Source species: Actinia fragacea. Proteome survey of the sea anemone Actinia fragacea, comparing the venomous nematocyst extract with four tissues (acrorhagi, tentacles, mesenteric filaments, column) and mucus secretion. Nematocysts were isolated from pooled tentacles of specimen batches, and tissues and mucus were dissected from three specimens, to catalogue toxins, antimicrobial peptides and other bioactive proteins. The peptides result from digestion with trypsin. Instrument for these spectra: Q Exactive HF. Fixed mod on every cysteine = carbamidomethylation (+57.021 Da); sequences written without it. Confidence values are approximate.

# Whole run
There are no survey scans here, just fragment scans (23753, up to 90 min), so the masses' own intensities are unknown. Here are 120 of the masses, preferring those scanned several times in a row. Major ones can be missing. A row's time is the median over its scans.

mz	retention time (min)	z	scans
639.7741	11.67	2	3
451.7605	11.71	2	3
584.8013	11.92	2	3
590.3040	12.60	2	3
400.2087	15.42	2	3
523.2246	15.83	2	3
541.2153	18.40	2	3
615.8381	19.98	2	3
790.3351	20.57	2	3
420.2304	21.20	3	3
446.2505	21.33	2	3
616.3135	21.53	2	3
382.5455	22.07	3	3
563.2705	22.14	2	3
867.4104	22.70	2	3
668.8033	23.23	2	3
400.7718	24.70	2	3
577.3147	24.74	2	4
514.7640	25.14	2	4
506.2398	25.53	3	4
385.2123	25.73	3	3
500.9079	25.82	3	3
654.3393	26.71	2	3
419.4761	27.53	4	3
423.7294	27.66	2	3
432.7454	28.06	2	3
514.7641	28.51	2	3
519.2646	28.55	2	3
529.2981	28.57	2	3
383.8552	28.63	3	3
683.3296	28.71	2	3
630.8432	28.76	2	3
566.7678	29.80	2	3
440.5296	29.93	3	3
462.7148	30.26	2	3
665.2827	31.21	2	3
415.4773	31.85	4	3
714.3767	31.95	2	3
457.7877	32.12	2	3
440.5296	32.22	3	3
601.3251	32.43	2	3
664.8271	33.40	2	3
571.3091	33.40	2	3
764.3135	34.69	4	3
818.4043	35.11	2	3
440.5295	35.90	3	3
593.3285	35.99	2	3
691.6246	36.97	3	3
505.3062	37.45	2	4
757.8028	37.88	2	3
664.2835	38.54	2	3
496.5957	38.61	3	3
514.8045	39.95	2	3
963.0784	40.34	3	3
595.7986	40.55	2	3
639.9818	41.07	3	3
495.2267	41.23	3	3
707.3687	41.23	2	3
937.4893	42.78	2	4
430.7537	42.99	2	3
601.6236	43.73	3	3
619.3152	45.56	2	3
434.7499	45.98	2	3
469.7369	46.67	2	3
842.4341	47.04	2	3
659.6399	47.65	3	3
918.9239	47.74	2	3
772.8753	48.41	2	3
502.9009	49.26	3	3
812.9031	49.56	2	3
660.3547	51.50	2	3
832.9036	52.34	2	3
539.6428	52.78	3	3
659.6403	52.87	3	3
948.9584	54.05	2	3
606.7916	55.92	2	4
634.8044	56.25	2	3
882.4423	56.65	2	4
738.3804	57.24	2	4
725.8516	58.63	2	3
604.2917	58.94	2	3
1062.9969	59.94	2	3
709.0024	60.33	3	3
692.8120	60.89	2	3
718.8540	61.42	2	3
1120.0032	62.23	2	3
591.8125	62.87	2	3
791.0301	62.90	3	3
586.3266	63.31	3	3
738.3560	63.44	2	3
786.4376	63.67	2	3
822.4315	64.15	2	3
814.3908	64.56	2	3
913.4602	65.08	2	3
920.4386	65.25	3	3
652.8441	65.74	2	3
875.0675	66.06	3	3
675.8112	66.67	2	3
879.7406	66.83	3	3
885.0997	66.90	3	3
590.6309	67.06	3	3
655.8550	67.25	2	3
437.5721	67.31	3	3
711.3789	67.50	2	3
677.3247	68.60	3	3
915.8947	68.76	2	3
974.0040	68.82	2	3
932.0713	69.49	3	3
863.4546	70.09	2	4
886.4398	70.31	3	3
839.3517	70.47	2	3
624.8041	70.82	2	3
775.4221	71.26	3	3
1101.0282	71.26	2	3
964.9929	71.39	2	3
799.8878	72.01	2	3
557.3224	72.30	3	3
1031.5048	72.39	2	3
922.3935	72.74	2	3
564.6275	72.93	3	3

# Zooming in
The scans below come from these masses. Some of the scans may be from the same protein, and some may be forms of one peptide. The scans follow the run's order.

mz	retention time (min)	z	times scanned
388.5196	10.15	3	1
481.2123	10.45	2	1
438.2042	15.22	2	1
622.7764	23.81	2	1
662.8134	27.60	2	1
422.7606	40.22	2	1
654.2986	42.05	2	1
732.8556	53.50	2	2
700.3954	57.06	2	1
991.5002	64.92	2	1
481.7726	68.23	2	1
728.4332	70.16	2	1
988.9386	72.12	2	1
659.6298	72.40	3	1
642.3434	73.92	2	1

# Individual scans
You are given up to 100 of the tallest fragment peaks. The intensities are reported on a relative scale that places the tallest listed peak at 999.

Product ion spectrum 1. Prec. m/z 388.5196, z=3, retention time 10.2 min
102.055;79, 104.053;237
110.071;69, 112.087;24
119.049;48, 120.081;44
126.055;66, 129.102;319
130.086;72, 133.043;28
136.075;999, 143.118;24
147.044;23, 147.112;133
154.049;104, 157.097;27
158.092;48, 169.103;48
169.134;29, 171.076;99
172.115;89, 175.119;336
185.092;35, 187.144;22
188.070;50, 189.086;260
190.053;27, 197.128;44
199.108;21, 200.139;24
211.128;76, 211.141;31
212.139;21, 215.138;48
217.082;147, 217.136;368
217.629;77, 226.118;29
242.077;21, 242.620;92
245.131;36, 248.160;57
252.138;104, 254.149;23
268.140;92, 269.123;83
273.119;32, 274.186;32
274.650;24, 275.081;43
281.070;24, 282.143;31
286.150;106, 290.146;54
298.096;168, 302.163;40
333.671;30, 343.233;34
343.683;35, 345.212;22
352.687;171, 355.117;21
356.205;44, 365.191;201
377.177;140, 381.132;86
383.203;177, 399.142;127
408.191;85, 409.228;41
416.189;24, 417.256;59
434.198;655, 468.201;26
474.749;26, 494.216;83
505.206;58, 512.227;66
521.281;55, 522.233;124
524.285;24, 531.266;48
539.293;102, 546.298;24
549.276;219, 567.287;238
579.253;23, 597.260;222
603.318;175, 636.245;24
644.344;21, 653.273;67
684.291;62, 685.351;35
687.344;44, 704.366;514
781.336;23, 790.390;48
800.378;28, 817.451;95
Fragment assignments:
136.075 → immonium Y
434.198 → y4
175.119 → y1
567.287 → b5
597.260 → y5
549.276 → b5-H2O
365.191 → b3-H2O
383.203 → b3
377.177 → y3
286.150 → b2
539.293 → a5
268.140 → b2-H2O
269.123 → b2-NH3
102.055 → a1
684.291 → y6
290.146 → y2
158.092 → y1-NH3
273.119 → y2-NH3
282.143 → int. PPS
416.189 → y4-H2O
112.087 → immonium R-NH3
579.253 → y5-H2O
ID: ERPPSYGSDR - 99%
Protein: RNA-binding motif protein, X chromosome-like (LOC116299044, A0A6P8I4P2, Actinia tenebrosa)

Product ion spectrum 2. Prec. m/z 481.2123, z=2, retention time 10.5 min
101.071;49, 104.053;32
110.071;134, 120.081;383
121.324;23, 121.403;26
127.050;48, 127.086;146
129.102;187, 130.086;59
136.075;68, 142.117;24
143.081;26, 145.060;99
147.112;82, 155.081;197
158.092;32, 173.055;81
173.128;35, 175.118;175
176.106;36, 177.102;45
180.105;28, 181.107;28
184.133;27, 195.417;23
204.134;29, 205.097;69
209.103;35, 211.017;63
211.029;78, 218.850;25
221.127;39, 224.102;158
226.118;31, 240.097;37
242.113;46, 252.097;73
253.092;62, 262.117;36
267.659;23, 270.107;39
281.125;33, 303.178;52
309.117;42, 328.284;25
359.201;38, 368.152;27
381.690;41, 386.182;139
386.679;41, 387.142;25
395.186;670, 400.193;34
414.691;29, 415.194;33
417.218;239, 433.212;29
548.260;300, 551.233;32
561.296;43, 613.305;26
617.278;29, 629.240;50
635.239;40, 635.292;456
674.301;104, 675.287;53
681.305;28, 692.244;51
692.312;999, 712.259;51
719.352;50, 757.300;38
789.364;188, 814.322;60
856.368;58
Fragment assignments:
692.312 → y6
395.186 → y7^2
635.292 → y5
548.260 → y4
417.218 → y3
155.081 → int. GP
789.364 → y7
175.118 → y1
127.086 → int. GP-CO
386.182 → y7-H2O^2
674.301 → y6-H2O
145.060 → a2
173.055 → b2
252.097 → b3-H2O
675.287 → y6-NH3
303.178 → y2
101.071 → immonium Q
242.113 → a3
309.117 → b4-H2O
270.107 → b3
400.193 → y3-NH3
104.053 → immonium M
158.092 → y1-NH3
414.691 → y8-H2O^2
617.278 → y5-H2O
ID: DGPGSMNQR - 99%
Protein: Uncharacterized protein LOC116300277 (LOC116300277, A0A6P8I8T1, Actinia tenebrosa)

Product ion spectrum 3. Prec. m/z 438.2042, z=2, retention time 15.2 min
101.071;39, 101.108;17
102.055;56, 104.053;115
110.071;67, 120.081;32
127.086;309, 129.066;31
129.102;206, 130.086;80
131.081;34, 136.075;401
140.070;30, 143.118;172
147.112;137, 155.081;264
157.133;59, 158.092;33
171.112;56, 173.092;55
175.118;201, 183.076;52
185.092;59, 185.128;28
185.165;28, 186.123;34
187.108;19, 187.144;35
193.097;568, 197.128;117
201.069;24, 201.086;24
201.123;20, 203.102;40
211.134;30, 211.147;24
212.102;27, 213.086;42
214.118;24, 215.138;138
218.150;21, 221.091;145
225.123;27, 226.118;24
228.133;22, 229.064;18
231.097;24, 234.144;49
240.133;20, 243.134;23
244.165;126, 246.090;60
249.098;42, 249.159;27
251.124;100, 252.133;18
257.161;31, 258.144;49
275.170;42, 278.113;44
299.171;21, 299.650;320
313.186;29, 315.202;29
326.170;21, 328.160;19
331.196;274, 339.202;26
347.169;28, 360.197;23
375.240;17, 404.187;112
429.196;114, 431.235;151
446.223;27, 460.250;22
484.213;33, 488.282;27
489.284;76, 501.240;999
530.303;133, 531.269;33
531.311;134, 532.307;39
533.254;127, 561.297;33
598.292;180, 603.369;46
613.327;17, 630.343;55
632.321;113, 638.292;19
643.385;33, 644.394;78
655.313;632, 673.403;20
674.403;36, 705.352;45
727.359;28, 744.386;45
Fragment assignments:
501.240 → y5
655.313 → y7
193.097 → a2
136.075 → immonium Y
299.650 → y6^2
127.086 → int. GP-CO
155.081 → int. GP
175.118 → y1
598.292 → y6
221.091 → b2
429.196 → precursor-H2O^2
404.187 → y4
251.124 → y5^2
278.113 → b3
158.092 → y1-NH3
484.213 → y5-NH3
347.169 → y3
212.102 → int. PGG
328.160 → y7^2
638.292 → y7-NH3
252.133 → int. GPP
ID: GYGPPGGDR - 99%
Protein: RNA-binding motif protein, X chromosome-like (LOC116299044, A0A6P8I4P2, Actinia tenebrosa)

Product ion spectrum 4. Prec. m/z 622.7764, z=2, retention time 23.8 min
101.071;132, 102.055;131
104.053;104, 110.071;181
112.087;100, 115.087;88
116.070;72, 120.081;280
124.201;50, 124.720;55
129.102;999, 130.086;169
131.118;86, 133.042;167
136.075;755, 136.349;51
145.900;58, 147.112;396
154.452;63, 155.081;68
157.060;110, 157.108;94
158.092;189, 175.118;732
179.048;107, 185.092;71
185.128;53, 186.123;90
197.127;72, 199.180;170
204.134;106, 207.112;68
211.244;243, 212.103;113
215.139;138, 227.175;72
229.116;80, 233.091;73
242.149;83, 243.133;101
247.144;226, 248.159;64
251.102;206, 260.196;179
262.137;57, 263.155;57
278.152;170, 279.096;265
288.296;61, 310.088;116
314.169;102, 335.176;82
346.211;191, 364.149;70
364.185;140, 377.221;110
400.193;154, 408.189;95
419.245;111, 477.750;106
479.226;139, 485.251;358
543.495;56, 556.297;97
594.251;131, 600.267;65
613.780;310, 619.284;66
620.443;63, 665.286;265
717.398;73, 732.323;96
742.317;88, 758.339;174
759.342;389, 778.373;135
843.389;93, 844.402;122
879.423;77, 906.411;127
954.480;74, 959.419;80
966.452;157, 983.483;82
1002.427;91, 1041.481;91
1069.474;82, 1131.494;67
Fragment assignments:
129.102 → y1-H2O
136.075 → immonium Y
147.112 → y1
665.286 → y6
279.096 → b2
251.102 → a2
130.086 → y1-NH3
133.042 → immonium C(cam)
966.452 → y9
479.226 → y4
778.373 → y7
594.251 → y5
408.189 → y3
879.423 → y8
248.159 → y2
ID: YDSTLADACTK - 99%
Protein: Leukotriene A(4) hydrolase (LOC116301625, A0A6P8II69, Actinia tenebrosa)

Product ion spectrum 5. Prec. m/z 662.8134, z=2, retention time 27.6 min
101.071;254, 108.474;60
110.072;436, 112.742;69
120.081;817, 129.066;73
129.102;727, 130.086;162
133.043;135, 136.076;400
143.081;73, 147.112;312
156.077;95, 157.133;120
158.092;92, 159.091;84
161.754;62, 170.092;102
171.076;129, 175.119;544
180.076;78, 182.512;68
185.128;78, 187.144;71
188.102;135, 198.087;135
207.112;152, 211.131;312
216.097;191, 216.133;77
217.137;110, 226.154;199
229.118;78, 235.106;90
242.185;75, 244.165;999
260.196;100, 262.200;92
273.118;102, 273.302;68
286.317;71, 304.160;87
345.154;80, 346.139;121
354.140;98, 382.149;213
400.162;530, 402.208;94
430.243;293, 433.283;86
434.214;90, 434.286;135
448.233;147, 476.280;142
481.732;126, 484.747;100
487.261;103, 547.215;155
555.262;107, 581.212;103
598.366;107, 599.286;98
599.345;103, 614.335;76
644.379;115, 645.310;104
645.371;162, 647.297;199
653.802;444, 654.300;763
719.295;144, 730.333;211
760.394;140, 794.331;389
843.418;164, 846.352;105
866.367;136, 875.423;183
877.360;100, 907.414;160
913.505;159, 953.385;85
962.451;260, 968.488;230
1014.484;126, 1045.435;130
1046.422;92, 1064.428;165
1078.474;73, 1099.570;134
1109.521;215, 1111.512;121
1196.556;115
Fragment assignments:
244.165 → y2
120.081 → immonium F
654.300 → precursor-NH3^2
129.102 → y1-H2O
653.802 → precursor-H2O^2
147.112 → y1
430.243 → y3
962.451 → y8
101.071 → a1
1109.521 → y9
226.154 → y2-H2O
216.097 → b2
875.423 → y7
1064.428 → b9-NH3
130.086 → y1-NH3
645.371 → y5
547.215 → b5-H2O
760.394 → y6
198.087 → b2-H2O
188.102 → a2
481.732 → y8^2
346.139 → b3-NH3
1196.556 → y10
555.262 → y9^2
877.360 → b8-H2O
159.091 → immonium W
345.154 → b3-H2O
ID: QSFSDDSKWPK - 99%
Protein: Metalloendopeptidase (LOC116298855, A0A6P8IC92, Actinia tenebrosa)

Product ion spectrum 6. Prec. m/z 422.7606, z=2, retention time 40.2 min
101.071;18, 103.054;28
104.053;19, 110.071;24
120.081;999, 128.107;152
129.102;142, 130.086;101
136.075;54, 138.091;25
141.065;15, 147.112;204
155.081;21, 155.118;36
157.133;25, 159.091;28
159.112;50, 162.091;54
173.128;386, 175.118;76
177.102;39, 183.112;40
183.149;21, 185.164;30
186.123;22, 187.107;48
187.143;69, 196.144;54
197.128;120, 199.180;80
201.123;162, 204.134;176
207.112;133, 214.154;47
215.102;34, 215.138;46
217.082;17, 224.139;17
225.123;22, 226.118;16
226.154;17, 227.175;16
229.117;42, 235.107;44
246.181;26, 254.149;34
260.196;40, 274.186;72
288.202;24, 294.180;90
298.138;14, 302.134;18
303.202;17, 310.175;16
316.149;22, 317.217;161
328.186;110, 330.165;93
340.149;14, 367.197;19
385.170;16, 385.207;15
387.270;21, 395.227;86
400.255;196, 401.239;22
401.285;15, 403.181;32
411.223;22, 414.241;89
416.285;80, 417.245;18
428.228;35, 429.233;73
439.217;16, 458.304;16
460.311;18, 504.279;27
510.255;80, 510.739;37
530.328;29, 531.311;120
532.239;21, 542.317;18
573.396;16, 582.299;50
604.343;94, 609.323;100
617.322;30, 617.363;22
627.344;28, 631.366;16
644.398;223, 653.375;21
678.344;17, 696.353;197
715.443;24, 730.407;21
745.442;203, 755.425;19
Fragment assignments:
173.128 → a2
644.398 → y6
147.112 → y1
745.442 → y7
204.134 → y2
201.123 → b2
317.217 → y3
129.102 → y1-H2O
531.311 → y5
328.186 → int. LDV
130.086 → y1-NH3
330.165 → int. TLD
416.285 → y4
429.233 → b4
187.107 → y2-NH3
183.112 → b2-H2O
186.123 → y2-H2O
401.239 → a4
411.223 → b4-H2O
385.207 → int. DVIG
ID: VTLDVIGK - 99%
Protein: Cholesterol 24-hydroxylase (LOC116302235, A0A6P8IKY2, Actinia tenebrosa)
Likely co-fragmented peptide: FSVDTFK [z=2] - b2 235.107, y2 294.180, y3 395.227, y4 510.255, y5 609.323, y6 696.353

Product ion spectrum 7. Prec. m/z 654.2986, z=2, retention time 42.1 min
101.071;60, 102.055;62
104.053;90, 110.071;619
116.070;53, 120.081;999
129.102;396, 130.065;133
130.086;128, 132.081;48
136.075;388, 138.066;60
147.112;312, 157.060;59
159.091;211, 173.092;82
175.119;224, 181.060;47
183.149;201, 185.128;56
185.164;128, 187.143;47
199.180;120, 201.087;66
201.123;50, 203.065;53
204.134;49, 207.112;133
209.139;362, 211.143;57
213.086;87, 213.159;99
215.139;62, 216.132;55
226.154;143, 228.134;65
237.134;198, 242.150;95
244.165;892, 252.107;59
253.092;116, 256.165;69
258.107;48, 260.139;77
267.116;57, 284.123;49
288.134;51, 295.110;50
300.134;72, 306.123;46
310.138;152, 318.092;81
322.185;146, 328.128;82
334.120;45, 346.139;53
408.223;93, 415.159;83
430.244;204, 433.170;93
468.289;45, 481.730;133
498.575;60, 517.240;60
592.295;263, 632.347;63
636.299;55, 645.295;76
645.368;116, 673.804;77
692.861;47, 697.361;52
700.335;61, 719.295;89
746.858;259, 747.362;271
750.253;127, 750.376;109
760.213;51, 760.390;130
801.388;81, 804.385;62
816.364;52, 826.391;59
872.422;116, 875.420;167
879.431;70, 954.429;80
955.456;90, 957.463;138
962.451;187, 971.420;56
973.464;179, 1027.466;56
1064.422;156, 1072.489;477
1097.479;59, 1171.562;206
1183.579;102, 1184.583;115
Relative to scan 5, the neutral mass is about 17.03 Da lighter. Shared peaks include that scan's y1, y2, y3, y5, y6, y7, y8 and y8^2.
Fragment assignments:
120.081 → immonium F
244.165 → y2
129.102 → y1-H2O
147.112 → y1
159.091 → immonium W
430.244 → y3
962.451 → y8
875.420 → y7
1064.422 → b9
226.154 → y2-H2O
481.730 → y8^2
760.390 → y6
130.086 → y1-NH3
750.253 → b7
645.368 → y5
433.170 → b4
415.159 → b4-H2O
328.128 → b3-H2O
318.092 → int. SDD
645.295 → precursor-H2O^2
101.071 → immonium Q
517.240 → int. DSKW
346.139 → b3
181.060 → b2-H2O
ID: [Gln->pyro-Glu]-QSFSDDSKWPK - 99%
Protein: Metalloendopeptidase (LOC116298855, A0A6P8IC92, Actinia tenebrosa)

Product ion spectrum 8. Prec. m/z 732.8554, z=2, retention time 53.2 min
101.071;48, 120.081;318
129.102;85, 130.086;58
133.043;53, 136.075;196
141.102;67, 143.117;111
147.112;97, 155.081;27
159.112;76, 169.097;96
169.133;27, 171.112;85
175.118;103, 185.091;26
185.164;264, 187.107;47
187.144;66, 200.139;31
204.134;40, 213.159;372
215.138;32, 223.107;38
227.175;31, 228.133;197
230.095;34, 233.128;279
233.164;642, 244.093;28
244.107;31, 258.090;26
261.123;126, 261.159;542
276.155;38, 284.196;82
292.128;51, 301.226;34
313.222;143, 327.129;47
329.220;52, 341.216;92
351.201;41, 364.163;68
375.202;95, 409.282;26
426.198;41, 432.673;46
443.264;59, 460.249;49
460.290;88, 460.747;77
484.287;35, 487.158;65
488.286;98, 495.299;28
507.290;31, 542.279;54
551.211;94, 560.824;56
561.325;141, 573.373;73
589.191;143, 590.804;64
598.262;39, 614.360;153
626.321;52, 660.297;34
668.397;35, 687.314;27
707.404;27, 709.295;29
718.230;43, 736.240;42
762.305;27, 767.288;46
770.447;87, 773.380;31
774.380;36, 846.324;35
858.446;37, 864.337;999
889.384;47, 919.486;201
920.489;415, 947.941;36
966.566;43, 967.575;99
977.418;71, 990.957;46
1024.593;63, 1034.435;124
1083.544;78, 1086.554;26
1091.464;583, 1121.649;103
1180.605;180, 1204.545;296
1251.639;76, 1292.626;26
Fragment assignments:
864.337 → y7
233.164 → a2
1091.464 → y10
261.159 → b2
120.081 → immonium F
1204.545 → y11
228.133 → int. IGG
589.191 → int. PSECD
1034.435 → y9
488.286 → b5
147.112 → y1
375.202 → int. FIGG
551.211 → y4
341.216 → int. IGGL
460.290 → a5
129.102 → y1-H2O
977.418 → y8
130.086 → y1-NH3
133.043 → immonium C(cam)
432.673 → y7^2
767.288 → y6
718.230 → int. PSECDE
276.155 → y2
846.324 → y7-H2O
ID: LFIGGLPSECDEK - 99%
Protein: RNA-binding motif protein, X chromosome-like (LOC116299044, A0A6P8I4P2, Actinia tenebrosa)

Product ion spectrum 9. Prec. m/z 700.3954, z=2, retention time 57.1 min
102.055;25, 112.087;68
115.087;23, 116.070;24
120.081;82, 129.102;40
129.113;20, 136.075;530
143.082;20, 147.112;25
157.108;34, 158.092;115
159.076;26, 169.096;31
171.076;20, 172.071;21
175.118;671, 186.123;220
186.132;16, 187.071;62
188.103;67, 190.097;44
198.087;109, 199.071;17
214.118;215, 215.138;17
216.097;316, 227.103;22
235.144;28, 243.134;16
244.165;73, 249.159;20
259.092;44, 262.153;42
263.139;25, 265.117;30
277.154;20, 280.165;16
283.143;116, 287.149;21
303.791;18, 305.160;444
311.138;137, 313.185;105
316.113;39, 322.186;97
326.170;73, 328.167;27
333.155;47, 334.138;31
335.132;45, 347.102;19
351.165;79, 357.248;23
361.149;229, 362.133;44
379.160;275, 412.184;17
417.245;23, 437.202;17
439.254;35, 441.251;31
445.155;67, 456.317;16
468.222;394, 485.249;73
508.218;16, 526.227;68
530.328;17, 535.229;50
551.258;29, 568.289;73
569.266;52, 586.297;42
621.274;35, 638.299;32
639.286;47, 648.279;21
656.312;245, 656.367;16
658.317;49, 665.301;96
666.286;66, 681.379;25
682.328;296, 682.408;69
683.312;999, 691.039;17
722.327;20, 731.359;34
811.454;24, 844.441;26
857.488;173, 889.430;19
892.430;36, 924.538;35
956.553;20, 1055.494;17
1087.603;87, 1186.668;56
Fragment assignments:
136.075 → immonium Y
186.123 → a2
214.118 → b2
313.185 → b3
1087.603 → y9
244.165 → y2
682.408 → y6
1186.668 → y10
129.102 → y1-H2O
924.538 → y8
102.055 → immonium E
147.112 → y1
811.454 → y7
357.248 → y3
456.317 → y4
ID: NVVYLEPEVIPK - 99%
Protein: ETS-related transcription factor Elf-2-like (LOC116303140, A0A6P8INS3, Actinia tenebrosa)

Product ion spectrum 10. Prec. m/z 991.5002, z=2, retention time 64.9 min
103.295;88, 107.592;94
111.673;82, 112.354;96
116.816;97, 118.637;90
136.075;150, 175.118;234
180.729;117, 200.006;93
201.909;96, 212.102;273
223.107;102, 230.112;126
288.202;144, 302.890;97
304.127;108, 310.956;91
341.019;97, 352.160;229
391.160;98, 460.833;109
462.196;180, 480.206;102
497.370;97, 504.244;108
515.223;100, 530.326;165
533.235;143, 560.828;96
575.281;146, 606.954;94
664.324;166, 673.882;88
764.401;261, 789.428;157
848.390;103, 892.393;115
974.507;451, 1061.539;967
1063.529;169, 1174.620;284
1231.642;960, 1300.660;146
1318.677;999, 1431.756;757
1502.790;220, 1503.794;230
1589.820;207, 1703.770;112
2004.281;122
Fragment assignments:
1318.677 → y12
1061.539 → y9
1231.642 → y11
1431.756 → y13
974.507 → y8
1174.620 → y10
212.102 → b3-H2O
175.118 → y1
1503.794 → y14 isotope
1502.790 → y14
1589.820 → y15
462.196 → b5-H2O
664.324 → b7
530.326 → y4
789.428 → y6
136.075 → immonium Y
1300.660 → y12-H2O
288.202 → y2
533.235 → b6-H2O
230.112 → b3
480.206 → b5
ID: AASYSALSGLSGQCVELIR - 99%
Protein: Uncharacterized protein LOC116300495 (LOC116300495, A0A6P8IEG2, Actinia tenebrosa)

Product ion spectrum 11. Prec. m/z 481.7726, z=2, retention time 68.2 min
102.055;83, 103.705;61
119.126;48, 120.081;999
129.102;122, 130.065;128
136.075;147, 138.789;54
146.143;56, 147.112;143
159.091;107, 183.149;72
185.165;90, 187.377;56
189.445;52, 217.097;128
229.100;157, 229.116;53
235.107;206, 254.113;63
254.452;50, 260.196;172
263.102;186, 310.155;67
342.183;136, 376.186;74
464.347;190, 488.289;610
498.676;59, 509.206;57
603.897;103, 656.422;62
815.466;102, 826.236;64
Fragment assignments:
120.081 → immonium F
488.289 → y4
235.107 → a2
263.102 → b2
260.196 → y2
229.100 → int. PM
147.112 → y1
342.183 → int. PML
129.102 → y1-H2O
815.466 → y7
376.186 → b3
229.116 → int. DL
ID: FDLVPMLK - 99%
Protein: BLOC-1-related complex subunit 5 (LOC116289921, A0A6P8HJ66, Actinia tenebrosa)

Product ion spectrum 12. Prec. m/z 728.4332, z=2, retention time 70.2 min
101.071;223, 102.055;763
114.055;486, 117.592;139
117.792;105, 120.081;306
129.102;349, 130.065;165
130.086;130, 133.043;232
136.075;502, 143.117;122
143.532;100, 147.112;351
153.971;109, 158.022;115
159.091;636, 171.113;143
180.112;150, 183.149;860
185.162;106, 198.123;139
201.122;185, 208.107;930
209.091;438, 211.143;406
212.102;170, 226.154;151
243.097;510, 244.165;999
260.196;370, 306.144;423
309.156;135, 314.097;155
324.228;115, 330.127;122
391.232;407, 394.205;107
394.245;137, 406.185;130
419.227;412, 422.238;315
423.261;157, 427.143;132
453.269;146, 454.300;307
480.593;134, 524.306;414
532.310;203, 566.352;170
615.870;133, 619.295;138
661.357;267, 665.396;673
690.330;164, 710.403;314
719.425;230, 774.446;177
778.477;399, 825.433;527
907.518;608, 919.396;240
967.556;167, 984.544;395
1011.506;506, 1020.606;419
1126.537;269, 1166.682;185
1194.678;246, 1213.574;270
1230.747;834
Fragment assignments:
244.165 → y2
208.107 → b2-H2O
183.149 → int. PL-CO
1230.747 → y11
102.055 → immonium E
665.396 → y6
907.518 → y8
209.091 → b2-NH3
306.144 → b3-NH3
1020.606 → y9
419.227 → b4-NH3
211.143 → int. PL
778.477 → y7
984.544 → b9-H2O
147.112 → y1
129.102 → y1-H2O
422.238 → int. LPNP
454.300 → y4
661.357 → b6-NH3
1194.678 → b11-H2O
719.425 → precursor-H2O^2
101.071 → a1
532.310 → b5-NH3
774.446 → b7-NH3
566.352 → int. PLLEL
212.102 → int. PN
226.154 → y2-H2O
453.269 → int. PLLE
198.123 → a2
309.156 → int. PNP
615.870 → y11^2
130.086 → y1-NH3
324.228 → int. PLL
ID: QPPLLELPNPLPK - 99%
Protein: Beta-lactamase-like 1 (LOC116296668, A0A6P8HVZ4, Actinia tenebrosa)

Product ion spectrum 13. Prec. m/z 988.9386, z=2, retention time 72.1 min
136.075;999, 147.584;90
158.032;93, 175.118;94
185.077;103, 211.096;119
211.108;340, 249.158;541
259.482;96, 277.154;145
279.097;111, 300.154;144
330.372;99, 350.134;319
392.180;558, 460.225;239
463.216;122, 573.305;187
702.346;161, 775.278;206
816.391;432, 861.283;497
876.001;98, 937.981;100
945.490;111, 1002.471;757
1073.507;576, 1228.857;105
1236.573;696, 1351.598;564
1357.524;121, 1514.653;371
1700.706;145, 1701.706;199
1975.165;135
Fragment assignments:
136.075 → immonium Y
1002.471 → y8
1236.573 → y10
1073.507 → y9
1351.598 → y11
392.180 → b3
249.158 → a2
816.391 → y7
1514.653 → y12
350.134 → int. DAY
460.225 → y4
573.305 → y5
702.346 → y6
277.154 → b2
300.154 → int. LDA
463.216 → b4
279.097 → int. YD
175.118 → y1
ID: YLDAYDYAWNEINNGR - 99%
Protein: Uncharacterized protein LOC116300277 (LOC116300277, A0A6P8I8T1, Actinia tenebrosa)

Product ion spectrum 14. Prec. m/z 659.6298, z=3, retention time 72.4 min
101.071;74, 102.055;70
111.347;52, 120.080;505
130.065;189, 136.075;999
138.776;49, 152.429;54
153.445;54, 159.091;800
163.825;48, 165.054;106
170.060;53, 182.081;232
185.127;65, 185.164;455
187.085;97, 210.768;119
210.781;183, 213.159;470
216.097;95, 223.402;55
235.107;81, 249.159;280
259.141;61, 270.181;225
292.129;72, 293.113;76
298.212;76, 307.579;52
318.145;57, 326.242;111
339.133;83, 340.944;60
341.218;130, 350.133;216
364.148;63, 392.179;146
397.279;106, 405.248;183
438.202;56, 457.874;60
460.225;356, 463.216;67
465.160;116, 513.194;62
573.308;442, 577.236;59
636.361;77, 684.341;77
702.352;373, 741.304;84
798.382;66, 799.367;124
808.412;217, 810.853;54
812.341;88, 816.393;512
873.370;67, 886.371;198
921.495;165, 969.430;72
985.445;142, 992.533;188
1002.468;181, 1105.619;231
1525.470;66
The same neutral mass as scan 13, in a different charge state and at about the same time. Shared peaks include scan 13's b3, b4, y4, y5, y6, y7 and y8.
Fragment assignments:
136.075 → immonium Y
159.091 → immonium W
816.393 → y7
573.308 → y5
702.352 → y6
460.225 → y4
249.159 → a2
350.133 → int. DAY
1002.468 → y8
392.179 → b3
985.445 → y8-NH3
799.367 → y7-NH3
465.160 → int. DAYD
741.304 → b6
235.107 → int. AY
684.341 → y6-H2O
102.055 → immonium E
463.216 → b4
798.382 → y7-H2O
513.194 → int. AYDY
259.141 → b2-H2O
ID: YLDAYDYAWNEINNGR - 99%
Protein: Uncharacterized protein LOC116300277 (LOC116300277, A0A6P8I8T1, Actinia tenebrosa)
Likely co-fragmented peptide: VILALGDYLNVK [z=2] - b2 213.159, b3 326.242, b4 397.279, y7 808.412, y8 921.495, y9 992.533, y10 1105.619

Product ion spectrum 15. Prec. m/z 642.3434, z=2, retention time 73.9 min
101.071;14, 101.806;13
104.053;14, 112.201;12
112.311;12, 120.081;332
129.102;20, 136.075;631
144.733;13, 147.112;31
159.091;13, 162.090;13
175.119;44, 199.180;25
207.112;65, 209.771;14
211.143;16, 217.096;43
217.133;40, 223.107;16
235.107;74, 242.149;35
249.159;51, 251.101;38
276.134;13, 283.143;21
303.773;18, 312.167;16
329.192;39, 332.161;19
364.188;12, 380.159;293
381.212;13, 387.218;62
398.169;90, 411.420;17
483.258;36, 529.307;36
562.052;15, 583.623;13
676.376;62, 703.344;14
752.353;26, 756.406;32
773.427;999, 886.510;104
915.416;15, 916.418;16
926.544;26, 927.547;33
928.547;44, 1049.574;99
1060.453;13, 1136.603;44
Fragment assignments:
773.427 → y7
136.075 → immonium Y
120.081 → immonium F
380.159 → b3-H2O
886.510 → y8
1049.574 → y9
398.169 → b3
235.107 → b2
207.112 → a2
387.218 → y7^2
676.376 → y6
175.119 → y1
1136.603 → y10
217.096 → b2-H2O
329.192 → y3
251.101 → int. SY
529.307 → y5
756.406 → y7-NH3
332.161 → int. PFS
312.167 → y3-NH3
211.143 → int. LP
223.107 → int. SY-CO
364.188 → int. SYL
ID: FSYLPFSLGPR - 99%
Protein: Cholesterol 24-hydroxylase (LOC116302235, A0A6P8IKY2, Actinia tenebrosa)

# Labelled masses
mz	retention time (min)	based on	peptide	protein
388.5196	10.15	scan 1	ERPPSYGSDR	RNA-binding motif protein, X chromosome-like (A0A6P8I4P2)
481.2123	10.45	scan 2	DGPGSMNQR	Uncharacterized protein LOC116300277 (A0A6P8I8T1)
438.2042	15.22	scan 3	GYGPPGGDR	RNA-binding motif protein, X chromosome-like (A0A6P8I4P2)
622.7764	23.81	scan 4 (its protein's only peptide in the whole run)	YDSTLADACTK	Leukotriene A(4) hydrolase (A0A6P8II69) (rests on one peptide)
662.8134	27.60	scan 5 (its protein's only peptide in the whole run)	QSFSDDSKWPK	Metalloendopeptidase (A0A6P8IC92) (rests on one peptide)
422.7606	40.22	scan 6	VTLDVIGK	Cholesterol 24-hydroxylase (A0A6P8IKY2)
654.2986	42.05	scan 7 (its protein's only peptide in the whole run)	[Gln->pyro-Glu]-QSFSDDSKWPK	Metalloendopeptidase (A0A6P8IC92) (rests on one peptide)
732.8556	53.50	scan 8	LFIGGLPSECDEK	RNA-binding motif protein, X chromosome-like (A0A6P8I4P2)
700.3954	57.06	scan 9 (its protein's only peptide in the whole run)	NVVYLEPEVIPK	ETS-related transcription factor Elf-2-like (A0A6P8INS3) (rests on one peptide)
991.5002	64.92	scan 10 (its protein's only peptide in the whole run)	AASYSALSGLSGQCVELIR	Uncharacterized protein LOC116300495 (A0A6P8IEG2) (rests on one peptide)
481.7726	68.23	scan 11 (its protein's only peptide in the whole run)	FDLVPMLK	BLOC-1-related complex subunit 5 (A0A6P8HJ66) (rests on one peptide)
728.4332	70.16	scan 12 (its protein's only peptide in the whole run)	QPPLLELPNPLPK	Beta-lactamase-like 1 (A0A6P8HVZ4) (rests on one peptide)
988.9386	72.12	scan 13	YLDAYDYAWNEINNGR	Uncharacterized protein LOC116300277 (A0A6P8I8T1)
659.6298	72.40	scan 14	YLDAYDYAWNEINNGR	Uncharacterized protein LOC116300277 (A0A6P8I8T1)
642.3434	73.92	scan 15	FSYLPFSLGPR	Cholesterol 24-hydroxylase (A0A6P8IKY2)

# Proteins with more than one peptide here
- Scans 1, 3 and 8: 3 peptides of RNA-binding motif protein, X chromosome-like (LOC116299044, A0A6P8I4P2, Actinia tenebrosa). These scans cover residues 9-21, 190-199 and 218-226 of its 304 residues.
- Scans 2, 13 and 14: 2 peptides of Uncharacterized protein LOC116300277 (LOC116300277, A0A6P8I8T1, Actinia tenebrosa). These scans cover residues 107-115 and 161-176 of its 184 residues.
- Scans 6 and 15: 2 peptides of Cholesterol 24-hydroxylase (LOC116302235, A0A6P8IKY2, Actinia tenebrosa). These scans cover residues 193-200 and 435-445 of its 500 residues.